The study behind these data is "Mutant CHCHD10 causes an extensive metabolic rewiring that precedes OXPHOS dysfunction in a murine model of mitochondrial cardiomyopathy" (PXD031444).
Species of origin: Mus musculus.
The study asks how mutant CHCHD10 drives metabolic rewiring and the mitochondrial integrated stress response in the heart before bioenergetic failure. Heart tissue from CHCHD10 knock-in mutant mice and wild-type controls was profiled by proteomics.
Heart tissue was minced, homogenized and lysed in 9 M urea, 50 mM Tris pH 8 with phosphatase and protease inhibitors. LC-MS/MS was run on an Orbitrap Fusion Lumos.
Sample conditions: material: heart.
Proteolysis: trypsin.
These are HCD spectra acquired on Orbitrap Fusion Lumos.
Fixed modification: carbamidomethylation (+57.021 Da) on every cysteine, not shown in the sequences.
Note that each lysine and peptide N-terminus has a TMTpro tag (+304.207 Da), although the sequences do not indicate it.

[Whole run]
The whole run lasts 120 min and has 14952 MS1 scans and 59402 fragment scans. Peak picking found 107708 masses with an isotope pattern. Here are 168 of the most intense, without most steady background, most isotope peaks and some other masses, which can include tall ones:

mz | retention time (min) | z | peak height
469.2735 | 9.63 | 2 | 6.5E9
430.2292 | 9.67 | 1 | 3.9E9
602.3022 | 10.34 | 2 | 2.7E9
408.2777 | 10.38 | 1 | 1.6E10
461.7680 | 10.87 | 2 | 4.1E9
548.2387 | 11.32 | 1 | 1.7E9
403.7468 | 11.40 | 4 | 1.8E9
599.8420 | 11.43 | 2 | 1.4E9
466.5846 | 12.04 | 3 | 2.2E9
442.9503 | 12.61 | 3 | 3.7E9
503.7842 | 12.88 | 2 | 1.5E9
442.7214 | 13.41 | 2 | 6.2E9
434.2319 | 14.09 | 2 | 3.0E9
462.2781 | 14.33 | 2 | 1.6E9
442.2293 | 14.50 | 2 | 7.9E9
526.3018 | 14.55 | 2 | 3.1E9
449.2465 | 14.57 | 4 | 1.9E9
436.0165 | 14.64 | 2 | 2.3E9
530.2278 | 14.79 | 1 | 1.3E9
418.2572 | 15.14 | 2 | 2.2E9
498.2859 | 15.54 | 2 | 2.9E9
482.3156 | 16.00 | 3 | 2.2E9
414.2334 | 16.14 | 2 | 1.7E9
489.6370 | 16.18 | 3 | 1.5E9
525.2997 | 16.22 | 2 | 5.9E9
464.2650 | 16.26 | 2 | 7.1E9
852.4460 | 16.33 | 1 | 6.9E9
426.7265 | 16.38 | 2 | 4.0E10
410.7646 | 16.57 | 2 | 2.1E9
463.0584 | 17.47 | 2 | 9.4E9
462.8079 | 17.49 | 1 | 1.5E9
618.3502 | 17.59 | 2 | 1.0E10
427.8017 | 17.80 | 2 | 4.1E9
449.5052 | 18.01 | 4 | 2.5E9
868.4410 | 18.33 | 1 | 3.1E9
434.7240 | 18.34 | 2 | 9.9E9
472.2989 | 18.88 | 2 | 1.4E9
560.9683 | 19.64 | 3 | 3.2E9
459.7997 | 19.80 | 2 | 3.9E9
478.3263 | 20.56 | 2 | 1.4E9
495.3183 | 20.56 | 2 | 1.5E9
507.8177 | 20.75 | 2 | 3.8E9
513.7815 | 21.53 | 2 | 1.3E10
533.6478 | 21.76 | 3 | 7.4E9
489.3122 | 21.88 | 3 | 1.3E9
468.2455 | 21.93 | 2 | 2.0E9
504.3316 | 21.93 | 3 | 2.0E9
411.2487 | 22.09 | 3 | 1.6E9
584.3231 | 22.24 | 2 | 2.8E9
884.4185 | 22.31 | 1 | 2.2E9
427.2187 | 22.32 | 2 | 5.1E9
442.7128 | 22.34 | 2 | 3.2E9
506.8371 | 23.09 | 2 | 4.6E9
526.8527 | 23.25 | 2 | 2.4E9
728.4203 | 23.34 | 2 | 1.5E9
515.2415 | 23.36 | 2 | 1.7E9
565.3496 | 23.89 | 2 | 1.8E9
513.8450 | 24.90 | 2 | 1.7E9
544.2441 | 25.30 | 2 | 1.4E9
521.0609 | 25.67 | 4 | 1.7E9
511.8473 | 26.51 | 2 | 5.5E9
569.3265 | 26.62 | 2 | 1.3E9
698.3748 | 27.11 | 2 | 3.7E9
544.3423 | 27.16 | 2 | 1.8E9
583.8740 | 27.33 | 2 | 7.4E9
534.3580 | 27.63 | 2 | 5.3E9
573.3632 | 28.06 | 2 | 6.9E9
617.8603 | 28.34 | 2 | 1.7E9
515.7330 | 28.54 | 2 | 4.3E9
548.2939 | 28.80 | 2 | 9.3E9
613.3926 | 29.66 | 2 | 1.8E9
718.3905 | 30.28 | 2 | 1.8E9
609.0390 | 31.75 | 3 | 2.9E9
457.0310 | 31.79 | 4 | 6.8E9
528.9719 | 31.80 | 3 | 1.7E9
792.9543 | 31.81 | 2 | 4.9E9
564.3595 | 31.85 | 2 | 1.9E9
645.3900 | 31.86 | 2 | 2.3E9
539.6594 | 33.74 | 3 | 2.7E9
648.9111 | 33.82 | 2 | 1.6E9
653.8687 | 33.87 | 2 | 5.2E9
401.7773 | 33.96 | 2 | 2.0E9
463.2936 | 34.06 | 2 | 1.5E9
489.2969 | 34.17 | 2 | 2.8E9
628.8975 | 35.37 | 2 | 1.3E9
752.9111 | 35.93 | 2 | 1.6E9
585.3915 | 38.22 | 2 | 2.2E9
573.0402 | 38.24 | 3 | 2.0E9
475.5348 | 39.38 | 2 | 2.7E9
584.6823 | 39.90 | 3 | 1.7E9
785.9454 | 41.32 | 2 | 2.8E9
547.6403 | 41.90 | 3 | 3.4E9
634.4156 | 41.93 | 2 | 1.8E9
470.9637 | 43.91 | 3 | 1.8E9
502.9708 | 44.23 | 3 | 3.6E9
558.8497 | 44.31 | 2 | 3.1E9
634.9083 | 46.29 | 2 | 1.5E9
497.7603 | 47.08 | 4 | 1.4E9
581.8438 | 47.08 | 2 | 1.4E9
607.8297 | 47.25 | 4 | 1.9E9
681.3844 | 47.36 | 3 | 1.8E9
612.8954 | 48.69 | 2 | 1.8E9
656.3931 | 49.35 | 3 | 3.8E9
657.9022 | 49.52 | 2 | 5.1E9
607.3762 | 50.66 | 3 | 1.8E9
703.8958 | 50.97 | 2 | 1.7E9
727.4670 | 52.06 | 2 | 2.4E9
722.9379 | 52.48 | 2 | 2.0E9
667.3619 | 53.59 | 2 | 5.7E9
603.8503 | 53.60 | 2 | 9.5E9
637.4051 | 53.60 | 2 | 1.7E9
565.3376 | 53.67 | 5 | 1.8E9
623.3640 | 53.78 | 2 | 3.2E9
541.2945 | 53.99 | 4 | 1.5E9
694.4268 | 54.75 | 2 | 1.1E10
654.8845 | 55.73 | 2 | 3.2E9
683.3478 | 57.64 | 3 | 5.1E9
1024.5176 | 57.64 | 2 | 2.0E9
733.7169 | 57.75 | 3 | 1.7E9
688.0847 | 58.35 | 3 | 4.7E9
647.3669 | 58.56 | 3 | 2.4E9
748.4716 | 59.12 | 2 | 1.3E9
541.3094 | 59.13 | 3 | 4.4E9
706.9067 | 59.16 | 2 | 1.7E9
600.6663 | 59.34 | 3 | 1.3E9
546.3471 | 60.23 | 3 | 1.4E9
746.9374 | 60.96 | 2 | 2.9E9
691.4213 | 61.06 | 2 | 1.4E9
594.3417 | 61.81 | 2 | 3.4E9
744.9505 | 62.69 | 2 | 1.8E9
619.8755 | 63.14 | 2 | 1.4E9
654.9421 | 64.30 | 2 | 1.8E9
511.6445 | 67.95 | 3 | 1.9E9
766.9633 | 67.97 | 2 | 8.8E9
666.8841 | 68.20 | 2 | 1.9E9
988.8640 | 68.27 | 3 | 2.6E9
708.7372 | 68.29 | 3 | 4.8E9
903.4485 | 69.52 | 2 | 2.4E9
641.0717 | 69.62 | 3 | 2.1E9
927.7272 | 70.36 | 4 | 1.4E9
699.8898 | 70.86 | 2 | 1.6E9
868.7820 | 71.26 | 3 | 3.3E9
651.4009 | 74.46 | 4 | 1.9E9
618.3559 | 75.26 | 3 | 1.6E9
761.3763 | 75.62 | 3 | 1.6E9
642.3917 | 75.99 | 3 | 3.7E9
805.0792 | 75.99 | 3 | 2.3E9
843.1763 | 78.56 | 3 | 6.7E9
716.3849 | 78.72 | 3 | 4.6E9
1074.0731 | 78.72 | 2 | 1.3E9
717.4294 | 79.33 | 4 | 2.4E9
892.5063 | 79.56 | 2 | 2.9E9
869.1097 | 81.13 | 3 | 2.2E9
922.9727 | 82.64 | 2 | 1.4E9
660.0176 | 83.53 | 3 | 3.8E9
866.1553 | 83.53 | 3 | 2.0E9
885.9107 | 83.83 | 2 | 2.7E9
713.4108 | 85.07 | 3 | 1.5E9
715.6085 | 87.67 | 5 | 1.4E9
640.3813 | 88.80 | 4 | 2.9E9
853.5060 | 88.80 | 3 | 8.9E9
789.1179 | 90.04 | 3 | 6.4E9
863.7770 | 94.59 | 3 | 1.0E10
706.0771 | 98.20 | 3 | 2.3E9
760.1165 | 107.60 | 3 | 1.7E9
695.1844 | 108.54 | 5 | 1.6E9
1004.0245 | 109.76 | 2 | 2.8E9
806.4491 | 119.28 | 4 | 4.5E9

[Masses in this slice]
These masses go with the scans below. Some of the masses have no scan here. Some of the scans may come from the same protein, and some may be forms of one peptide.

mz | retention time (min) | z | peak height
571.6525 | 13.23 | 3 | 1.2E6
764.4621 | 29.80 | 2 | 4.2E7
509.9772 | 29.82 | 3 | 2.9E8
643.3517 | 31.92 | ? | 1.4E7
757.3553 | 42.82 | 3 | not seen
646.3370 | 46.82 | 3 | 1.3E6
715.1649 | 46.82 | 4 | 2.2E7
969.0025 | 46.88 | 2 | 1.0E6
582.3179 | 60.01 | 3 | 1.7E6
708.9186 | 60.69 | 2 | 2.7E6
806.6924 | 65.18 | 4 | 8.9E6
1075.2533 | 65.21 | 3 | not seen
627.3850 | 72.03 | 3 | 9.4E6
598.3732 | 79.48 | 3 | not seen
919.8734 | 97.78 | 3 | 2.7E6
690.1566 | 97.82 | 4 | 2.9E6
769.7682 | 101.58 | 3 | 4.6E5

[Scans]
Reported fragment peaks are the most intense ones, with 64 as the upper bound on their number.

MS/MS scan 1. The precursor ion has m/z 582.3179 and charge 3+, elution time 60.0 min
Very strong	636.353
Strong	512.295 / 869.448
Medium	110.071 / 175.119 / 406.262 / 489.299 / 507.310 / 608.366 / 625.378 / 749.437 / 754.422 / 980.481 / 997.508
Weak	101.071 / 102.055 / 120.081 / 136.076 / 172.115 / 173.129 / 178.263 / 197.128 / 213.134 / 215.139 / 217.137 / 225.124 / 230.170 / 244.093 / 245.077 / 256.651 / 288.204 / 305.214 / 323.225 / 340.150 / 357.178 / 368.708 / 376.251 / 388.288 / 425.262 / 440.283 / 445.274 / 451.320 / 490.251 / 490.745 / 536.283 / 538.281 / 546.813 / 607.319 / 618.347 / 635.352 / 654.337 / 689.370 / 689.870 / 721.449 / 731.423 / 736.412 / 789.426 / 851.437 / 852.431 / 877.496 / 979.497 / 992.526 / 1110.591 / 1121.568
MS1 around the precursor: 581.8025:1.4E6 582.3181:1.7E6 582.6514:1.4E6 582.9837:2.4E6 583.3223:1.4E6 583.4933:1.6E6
Fragment assignments:
101.071: Imm-Q
102.055: Imm-E
110.071: Imm-H
175.119: y1
213.134: y3++
256.651: y4++
288.204: y2
305.214: cleaved tag
368.708: y6-H2O++
425.262: y3
512.295: y4
625.378: y5
736.412: y6-H2O
754.422: y6
Match: QTNGREELSHLR isolated at M+1 (likely) / QTN(+0.98)GREELSHLR (long shot)

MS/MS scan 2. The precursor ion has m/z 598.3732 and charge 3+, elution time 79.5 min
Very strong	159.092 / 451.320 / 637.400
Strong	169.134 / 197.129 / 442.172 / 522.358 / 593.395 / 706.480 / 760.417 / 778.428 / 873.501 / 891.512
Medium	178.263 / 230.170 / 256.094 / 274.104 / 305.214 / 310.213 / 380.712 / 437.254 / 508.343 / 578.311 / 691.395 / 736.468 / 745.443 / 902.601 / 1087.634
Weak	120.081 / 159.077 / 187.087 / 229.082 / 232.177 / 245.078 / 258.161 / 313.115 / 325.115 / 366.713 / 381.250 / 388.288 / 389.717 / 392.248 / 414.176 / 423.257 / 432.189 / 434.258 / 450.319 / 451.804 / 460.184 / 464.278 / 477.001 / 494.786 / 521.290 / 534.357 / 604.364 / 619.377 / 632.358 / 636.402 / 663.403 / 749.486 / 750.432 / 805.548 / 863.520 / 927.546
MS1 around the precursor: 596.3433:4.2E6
Fragment assignments:
169.134: internal PV-CO
197.129: internal PV
305.214: cleaved tag
310.213: internal LPV
381.250: internal PVLA
392.248: b1
451.320: y1
451.804: y6++
508.343: y7++
521.290: b2
522.358: y2
578.311: b3
593.395: y3
663.403: a4
691.395: b4
706.480: y4
750.432: a5
760.417: b5-H2O
778.428: b5
805.548: y5
863.520: a6
873.501: b6-H2O
891.512: b6
902.601: y6
1087.634: b8
Match: SEGLSLPVLAAK (near certain)

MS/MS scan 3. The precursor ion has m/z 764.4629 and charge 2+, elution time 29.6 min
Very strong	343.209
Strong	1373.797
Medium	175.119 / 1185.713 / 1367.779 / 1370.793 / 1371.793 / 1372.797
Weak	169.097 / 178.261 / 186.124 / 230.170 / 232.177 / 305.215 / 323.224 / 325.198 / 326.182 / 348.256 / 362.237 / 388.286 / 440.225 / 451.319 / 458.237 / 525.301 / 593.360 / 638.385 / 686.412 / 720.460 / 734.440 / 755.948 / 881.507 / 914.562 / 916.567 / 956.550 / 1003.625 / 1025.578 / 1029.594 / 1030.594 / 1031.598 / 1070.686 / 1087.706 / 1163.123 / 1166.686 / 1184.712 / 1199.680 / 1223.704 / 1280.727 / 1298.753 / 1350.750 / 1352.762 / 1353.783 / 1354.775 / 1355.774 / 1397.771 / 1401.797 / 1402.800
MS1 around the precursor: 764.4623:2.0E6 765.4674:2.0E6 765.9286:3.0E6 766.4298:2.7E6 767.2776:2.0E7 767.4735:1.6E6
Fragment assignments:
169.097: internal PA
175.119: y1
305.215: cleaved tag
325.198: y3-H2O
326.182: y3-NH3
343.209: y3
362.237: b1
440.225: y4-H2O
458.237: y4
525.301: b2
593.360: b5++
638.385: b3
755.948: precursor-NH3++
1003.625: y6
1070.686: b4
1166.686: y7
1185.713: b5
Match: GYLKDPAR (near certain)

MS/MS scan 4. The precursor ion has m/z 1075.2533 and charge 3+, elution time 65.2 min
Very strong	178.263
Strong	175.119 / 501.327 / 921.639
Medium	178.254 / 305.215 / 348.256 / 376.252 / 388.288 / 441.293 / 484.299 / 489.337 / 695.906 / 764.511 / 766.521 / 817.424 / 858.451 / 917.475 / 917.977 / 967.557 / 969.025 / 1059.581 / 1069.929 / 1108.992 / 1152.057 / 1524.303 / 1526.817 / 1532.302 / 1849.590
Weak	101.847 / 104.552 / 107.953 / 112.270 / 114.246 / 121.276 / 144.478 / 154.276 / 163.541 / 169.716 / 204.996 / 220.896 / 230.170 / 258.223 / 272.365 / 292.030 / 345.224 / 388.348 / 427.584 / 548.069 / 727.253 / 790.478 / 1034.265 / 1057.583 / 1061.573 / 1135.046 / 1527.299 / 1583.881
Fragment assignments:
175.119: y1
305.215: cleaved tag
348.256: a1
376.252: b1
484.299: y4-NH3
489.337: b2
501.327: y4
695.906: b7++
817.424: y15++
858.451: y8-NH3
917.475: y17++
917.977: y17++ 13C
921.639: b3
969.025: b12++
1059.581: y10
1152.057: y21++
Match: ALKPPCDLSMQSVEIAGTTDGIRR (very likely)

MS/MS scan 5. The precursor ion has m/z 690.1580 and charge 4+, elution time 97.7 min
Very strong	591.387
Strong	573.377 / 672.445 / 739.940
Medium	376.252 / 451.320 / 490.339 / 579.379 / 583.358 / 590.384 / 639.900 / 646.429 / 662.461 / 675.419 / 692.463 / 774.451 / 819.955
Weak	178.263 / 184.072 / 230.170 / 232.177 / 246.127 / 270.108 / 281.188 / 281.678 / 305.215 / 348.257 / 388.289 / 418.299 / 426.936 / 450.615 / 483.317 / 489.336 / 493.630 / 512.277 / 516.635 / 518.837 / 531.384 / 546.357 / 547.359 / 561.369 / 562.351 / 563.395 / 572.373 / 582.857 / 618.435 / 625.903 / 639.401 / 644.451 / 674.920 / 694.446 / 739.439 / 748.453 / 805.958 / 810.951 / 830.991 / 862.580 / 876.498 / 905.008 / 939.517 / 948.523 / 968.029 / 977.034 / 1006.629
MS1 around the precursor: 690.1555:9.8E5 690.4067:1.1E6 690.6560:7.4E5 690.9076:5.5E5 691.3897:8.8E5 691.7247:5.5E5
Fragment assignments:
281.678: y2-NH3++
305.215: cleaved tag
451.320: y1
483.317: b3++
518.837: b4++
561.369: y2-H2O
562.351: y2-NH3
579.379: y2
583.358: b5++
639.900: b6++
675.419: b7++
692.463: y3
739.940: b8++
810.951: b9-H2O++
819.955: b9++
876.498: b10++
905.008: b11++
939.517: b12-H2O++
948.523: b12++
968.029: b13-H2O++
977.034: b13++
1006.629: y7
Match: KEVAELAECIGSGLIQK (near certain)

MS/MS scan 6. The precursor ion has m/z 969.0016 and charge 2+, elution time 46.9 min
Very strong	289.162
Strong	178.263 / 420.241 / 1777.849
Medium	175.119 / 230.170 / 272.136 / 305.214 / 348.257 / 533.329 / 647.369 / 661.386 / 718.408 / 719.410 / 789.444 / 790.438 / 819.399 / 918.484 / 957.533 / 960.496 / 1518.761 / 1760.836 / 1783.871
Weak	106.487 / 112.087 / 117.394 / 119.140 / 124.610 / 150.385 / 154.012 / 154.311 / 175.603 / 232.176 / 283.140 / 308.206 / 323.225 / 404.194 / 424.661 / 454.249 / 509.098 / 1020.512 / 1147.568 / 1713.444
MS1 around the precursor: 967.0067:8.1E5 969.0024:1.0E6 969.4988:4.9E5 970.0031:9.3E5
Fragment assignments:
112.087: Imm-R-NH3
175.119: y1
272.136: y2-NH3
289.162: y2
305.214: cleaved tag
404.194: y3
420.241: b1
533.329: b2
661.386: b3
790.438: b4
819.399: y8
918.484: b5
960.496: precursor-NH3++
1147.568: y11
Match: DLQEQSLGASLSDNR (near certain)

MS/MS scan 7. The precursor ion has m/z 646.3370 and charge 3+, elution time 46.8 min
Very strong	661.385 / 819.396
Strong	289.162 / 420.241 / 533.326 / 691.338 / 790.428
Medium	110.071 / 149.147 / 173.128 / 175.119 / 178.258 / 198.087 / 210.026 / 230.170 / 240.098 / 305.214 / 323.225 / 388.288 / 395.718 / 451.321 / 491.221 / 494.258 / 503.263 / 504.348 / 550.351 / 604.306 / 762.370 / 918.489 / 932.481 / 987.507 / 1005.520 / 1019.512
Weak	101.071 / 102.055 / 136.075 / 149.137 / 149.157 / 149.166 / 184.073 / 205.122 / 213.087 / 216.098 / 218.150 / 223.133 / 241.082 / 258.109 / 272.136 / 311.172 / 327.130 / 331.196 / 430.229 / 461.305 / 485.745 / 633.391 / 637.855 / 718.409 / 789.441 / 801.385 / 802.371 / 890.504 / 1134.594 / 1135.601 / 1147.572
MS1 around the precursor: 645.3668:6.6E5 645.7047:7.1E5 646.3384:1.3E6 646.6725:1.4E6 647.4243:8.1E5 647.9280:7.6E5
Same neutral mass as scan 6, at another charge and at about the same time. Recurring here: that scan's b2, b3, b4, b5, y1, y2, y8 and y11.
Fragment assignments:
101.071: Imm-Q
102.055: Imm-E
175.119: y1
198.087: internal QS-H2O
216.098: internal QS
240.098: internal QE-H2O
258.109: internal QE
272.136: y2-NH3
289.162: y2
305.214: cleaved tag
420.241: b1
491.221: y4
533.326: b2
604.306: y5
633.391: a3
661.385: b3
691.338: y6
762.370: y7
790.428: b4
801.385: y8-H2O
802.371: y8-NH3
819.396: y8
918.489: b5
932.481: y9
987.507: b6-H2O
1005.520: b6
1019.512: y10
1147.572: y11
Match: DLQEQSLGASLSDNR (near certain)

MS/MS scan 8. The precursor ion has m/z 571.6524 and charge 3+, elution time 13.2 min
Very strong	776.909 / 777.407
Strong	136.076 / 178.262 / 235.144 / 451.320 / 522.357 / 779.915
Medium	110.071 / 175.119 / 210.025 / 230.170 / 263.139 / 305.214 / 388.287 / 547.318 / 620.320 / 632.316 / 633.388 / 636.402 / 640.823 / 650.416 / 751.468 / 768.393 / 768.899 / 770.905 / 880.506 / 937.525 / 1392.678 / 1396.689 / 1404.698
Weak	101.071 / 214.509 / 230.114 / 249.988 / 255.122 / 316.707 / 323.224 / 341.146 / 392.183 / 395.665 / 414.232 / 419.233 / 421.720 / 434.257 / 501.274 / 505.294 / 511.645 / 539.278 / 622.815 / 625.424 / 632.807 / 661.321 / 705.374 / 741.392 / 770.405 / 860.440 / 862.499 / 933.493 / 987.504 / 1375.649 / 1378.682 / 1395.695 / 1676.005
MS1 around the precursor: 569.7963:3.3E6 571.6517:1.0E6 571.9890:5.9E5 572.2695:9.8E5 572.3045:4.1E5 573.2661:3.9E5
Fragment assignments:
305.214: cleaved tag
434.257: b1
451.320: y1
505.294: b2
539.278: b7++
547.318: y7++
620.320: b3
622.815: b9-H2O++
636.402: y3
860.440: b5-NH3
937.525: y6
Match: EADRTAEANK (likely)

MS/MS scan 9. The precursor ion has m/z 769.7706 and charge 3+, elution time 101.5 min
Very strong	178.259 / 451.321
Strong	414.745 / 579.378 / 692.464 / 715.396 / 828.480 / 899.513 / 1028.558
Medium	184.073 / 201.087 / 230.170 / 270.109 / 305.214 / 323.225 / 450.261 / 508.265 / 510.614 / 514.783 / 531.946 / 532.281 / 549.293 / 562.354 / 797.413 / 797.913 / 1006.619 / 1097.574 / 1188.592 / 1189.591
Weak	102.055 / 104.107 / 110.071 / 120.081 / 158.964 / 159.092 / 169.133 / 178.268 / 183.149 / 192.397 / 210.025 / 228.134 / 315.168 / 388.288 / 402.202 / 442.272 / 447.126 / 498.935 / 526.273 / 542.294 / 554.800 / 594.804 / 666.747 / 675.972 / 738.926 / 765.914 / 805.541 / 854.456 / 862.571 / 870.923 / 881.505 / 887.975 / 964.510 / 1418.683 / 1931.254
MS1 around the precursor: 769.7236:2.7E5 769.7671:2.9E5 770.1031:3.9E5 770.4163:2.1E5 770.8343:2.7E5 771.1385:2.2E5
Fragment assignments:
102.055: Imm-E
201.087: internal AE
305.214: cleaved tag
315.168: internal IGSG
451.321: y1
562.354: y2-NH3
579.378: y2
692.464: y3
715.396: b4
805.541: y4
828.480: b5
862.571: y5
881.505: b6-H2O
899.513: b6
1006.619: y7
1028.558: b7
1188.592: b8
1189.591: b8 13C
Match: E(-18.01)VAELAECIGSGLIQK (toss-up) / EVAE(-18.01)LAECIGSGLIQK (toss-up)

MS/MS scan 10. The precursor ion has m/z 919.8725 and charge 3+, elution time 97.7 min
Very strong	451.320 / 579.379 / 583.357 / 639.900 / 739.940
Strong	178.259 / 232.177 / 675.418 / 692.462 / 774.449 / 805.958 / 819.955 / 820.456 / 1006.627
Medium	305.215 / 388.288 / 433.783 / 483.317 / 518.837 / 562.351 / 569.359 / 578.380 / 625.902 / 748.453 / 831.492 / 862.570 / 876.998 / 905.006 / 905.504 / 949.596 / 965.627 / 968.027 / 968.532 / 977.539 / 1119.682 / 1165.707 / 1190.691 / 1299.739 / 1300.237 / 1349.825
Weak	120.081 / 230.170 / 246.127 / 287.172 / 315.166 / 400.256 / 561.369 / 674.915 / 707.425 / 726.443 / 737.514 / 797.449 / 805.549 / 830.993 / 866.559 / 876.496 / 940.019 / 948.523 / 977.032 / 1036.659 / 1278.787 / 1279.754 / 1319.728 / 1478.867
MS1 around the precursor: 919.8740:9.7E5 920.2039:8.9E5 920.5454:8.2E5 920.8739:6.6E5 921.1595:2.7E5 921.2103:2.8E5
Same neutral mass as scan 5, at another charge and at about the same time. The peaks in common include scan 5's b10++, b11++, b12++, b13++, y1, y2, y3 and y7.
Fragment assignments:
305.215: cleaved tag
315.166: internal IGSG
433.783: b2++
451.320: y1
483.317: b3++
518.837: b4++
561.369: y2-H2O
562.351: y2-NH3
579.379: y2
583.357: b5++
639.900: b6++
675.418: b7++
692.462: y3
737.514: b1
739.940: b8++
805.549: y4
819.955: b9++
820.456: b9++ 13C
862.570: y5
866.559: b2
876.496: b10++
876.998: b10++ 13C
905.006: b11++
905.504: b11++ 13C
948.523: b12++
949.596: y6
965.627: b3
968.027: b13-H2O++
968.532: b13-H2O++ 13C
977.032: b13++
977.539: b13++ 13C
1006.627: y7
1036.659: b4
1165.707: b5
1278.787: b6
1349.825: b7
1478.867: b8
Match: KEVAELAECIGSGLIQK (near certain)

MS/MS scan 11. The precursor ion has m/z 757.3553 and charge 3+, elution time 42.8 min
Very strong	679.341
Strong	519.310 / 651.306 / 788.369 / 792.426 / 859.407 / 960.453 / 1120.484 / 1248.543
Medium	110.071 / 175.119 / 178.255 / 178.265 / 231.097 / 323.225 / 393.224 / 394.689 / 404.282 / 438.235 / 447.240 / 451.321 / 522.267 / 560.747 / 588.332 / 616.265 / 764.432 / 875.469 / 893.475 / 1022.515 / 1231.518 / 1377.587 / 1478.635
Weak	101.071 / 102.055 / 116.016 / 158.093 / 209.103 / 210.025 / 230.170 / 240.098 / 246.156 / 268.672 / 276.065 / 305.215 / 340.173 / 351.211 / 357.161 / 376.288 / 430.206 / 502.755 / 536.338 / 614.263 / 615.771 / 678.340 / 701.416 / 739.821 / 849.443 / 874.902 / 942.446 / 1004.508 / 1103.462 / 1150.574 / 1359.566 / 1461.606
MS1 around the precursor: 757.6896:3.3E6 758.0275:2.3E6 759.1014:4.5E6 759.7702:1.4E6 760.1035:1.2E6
Fragment assignments:
101.071: Imm-Q
102.055: Imm-E
110.071: Imm-H
158.093: y1-NH3
175.119: y1
209.103: internal AH
231.097: internal TE
246.156: y2
276.065: internal DC
305.215: cleaved tag
376.288: a1
393.224: y3
394.689: y6++
404.282: b1
430.206: y7++
519.310: b2
522.267: y4
560.747: y9++
615.771: y10-H2O++
616.265: y10-NH3++
651.306: y5
679.341: b3
739.821: y12++
764.432: a4
788.369: y6
792.426: b4
859.407: y7
874.902: b12++
875.469: b5-H2O
893.475: b5
942.446: y8-H2O
960.453: y8
1004.508: b6-H2O
1022.515: b6
1103.462: y9-NH3
1120.484: y9
1150.574: b7
1231.518: y10-NH3
1248.543: y10
1359.566: y11-H2O
1377.587: y11
1461.606: y12-NH3
1478.635: y12
Match: VDCLTEQCTAHEEFAR (near certain)

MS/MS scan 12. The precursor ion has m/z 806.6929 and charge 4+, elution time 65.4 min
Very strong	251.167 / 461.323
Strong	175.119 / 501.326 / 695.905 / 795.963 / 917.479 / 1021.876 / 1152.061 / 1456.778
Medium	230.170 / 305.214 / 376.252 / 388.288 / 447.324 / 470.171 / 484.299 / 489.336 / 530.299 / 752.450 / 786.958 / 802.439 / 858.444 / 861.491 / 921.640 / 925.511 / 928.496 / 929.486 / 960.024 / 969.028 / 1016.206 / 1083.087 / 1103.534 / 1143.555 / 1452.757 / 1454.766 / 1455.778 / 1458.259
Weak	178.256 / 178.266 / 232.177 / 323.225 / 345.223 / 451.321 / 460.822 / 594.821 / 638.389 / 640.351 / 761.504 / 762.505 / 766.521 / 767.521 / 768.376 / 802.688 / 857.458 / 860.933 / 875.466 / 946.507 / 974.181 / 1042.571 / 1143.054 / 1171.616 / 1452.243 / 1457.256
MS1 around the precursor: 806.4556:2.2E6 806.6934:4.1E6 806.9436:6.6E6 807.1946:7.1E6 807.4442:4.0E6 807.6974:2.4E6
Same neutral mass as scan 4, in a different charge state and at about the same time. The peaks in common include scan 4's b2, b3, b7++, b12++, y1, y4, y17++ and y21++.
Fragment assignments:
175.119: y1
251.167: y4++
305.214: cleaved tag
376.252: b1
461.323: b3++
470.171: internal PPCD
484.299: y4-NH3
489.336: b2
501.326: y4
530.299: y10++
594.821: y11++
638.389: b6++
695.905: b7++
752.450: b8++
768.376: y21+++
786.958: b9-H2O++
795.963: b9++
802.439: precursor-NH3++++
802.688: precursor-NH3++++ 13C
857.458: y8-H2O
858.444: y8-NH3
860.933: y16++
875.466: y8
917.479: y17++
921.640: b3
925.511: b11++
928.496: y9-H2O
929.486: y9-NH3
946.507: y9
960.024: b12-H2O++
969.028: b12++
1042.571: y10-NH3
1083.087: b14++
1103.534: y20++
1143.054: y21-H2O++
1143.555: y21-NH3++
1152.061: y21++
1171.616: y11-NH3
Match: ALKPPCDLSMQSVEIAGTTDGIRR (near certain)

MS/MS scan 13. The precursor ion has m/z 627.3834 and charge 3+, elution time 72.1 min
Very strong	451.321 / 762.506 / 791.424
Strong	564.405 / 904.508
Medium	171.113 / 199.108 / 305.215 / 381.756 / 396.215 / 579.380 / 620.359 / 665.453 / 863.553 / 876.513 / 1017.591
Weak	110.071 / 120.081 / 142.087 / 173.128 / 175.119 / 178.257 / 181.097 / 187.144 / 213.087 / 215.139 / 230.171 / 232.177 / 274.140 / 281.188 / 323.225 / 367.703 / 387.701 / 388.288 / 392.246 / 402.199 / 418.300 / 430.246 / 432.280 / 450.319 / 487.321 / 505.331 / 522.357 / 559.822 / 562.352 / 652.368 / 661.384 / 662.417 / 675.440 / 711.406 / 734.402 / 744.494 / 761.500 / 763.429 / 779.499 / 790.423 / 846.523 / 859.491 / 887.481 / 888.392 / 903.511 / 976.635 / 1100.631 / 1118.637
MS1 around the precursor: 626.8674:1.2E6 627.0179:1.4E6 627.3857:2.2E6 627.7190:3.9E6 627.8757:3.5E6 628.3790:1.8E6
Fragment assignments:
171.113: internal GL
181.097: internal TP-H2O
187.144: internal LT-CO
199.108: internal TP
215.139: internal LT
305.215: cleaved tag
381.756: y4++
392.246: b1
432.280: y5++
451.321: y1
487.321: b2-H2O
505.331: b2
564.405: y2
620.359: b3
665.453: y3
734.402: b4
744.494: y4-H2O
762.506: y4
763.429: a5
791.424: b5
846.523: y5-NH3
863.553: y5
876.513: a6
887.481: b6-NH3
904.508: b6
976.635: y6
1017.591: b7
1100.631: b8-H2O
1118.637: b8
Match: SIDNGLLTPTLK (near certain)

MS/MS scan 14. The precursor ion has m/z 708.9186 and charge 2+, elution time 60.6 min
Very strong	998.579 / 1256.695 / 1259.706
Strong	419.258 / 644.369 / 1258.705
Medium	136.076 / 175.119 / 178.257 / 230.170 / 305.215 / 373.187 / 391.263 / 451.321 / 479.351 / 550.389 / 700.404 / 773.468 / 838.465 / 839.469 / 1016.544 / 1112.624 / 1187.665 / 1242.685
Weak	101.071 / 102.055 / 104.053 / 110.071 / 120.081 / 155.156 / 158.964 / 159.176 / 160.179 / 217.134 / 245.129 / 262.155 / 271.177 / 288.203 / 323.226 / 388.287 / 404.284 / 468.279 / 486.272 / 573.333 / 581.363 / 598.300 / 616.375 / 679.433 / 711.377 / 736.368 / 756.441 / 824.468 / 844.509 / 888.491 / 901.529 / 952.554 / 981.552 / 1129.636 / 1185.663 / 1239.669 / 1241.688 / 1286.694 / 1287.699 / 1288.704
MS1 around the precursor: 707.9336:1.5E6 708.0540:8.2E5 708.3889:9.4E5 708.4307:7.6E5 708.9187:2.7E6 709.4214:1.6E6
Fragment assignments:
101.071: Imm-Q
120.081: Imm-F
175.119: y1
271.177: y2-NH3
288.203: y2
305.215: cleaved tag
373.187: internal PFQ
391.263: a1
419.258: b1
486.272: internal PFQI
573.333: b3
598.300: internal PGAPFQ
616.375: a4
644.369: b4
700.404: precursor-NH3++
756.441: y6-NH3
773.468: y6
844.509: y7
888.491: b6
901.529: y8
981.552: y9-NH3
998.579: y9
1016.544: b7
1129.636: b8
Match: NPGAPFQIIR (near certain)

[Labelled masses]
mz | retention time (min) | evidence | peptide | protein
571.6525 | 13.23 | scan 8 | EADRTAEANK (uncertain) | Ccdc141, if the peptide is right
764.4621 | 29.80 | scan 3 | GYLKDPAR | Acsl1
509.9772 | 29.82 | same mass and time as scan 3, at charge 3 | GYLKDPAR | Acsl1
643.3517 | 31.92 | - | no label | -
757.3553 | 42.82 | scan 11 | VDCLTEQCTAHEEFAR | Ccdc141
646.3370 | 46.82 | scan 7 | DLQEQSLGASLSDNR | Ccdc141
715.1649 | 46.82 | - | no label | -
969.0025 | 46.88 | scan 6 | DLQEQSLGASLSDNR | Ccdc141
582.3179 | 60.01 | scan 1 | QTNGREELSHLR isolated at M+1 (uncertain) | Ccdc141
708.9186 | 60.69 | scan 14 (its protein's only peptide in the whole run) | NPGAPFQIIR | Pter (rests on one peptide)
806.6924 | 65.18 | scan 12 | ALKPPCDLSMQSVEIAGTTDGIRR | Acsl1
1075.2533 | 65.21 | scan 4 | ALKPPCDLSMQSVEIAGTTDGIRR | Acsl1
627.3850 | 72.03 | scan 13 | SIDNGLLTPTLK | Acsl1
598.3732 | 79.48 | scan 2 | SEGLSLPVLAAK | Ccdc141
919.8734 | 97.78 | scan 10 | KEVAELAECIGSGLIQK | Acsl1
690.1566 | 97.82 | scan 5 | KEVAELAECIGSGLIQK | Acsl1
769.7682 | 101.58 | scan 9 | E(-18.01)VAELAECIGSGLIQK (site uncertain) | Acsl1

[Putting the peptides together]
- Scans 1, 2, 6, 7 and 11: 4 peptides of Coiled-coil domain-containing protein 141 (Ccdc141, E9Q8Q6). These scans cover residues 271-285, 381-392, 439-454 and 656-667 of its 1531 residues. Scan 8 may belong here too.
- Scans 3, 4, 5, 9, 10, 12 and 13: 5 peptides of Long-chain-fatty-acid--CoA ligase 1 (Acsl1, P41216). These scans cover residues 50-73, 125-141, 519-526 and 665-676 of its 699 residues.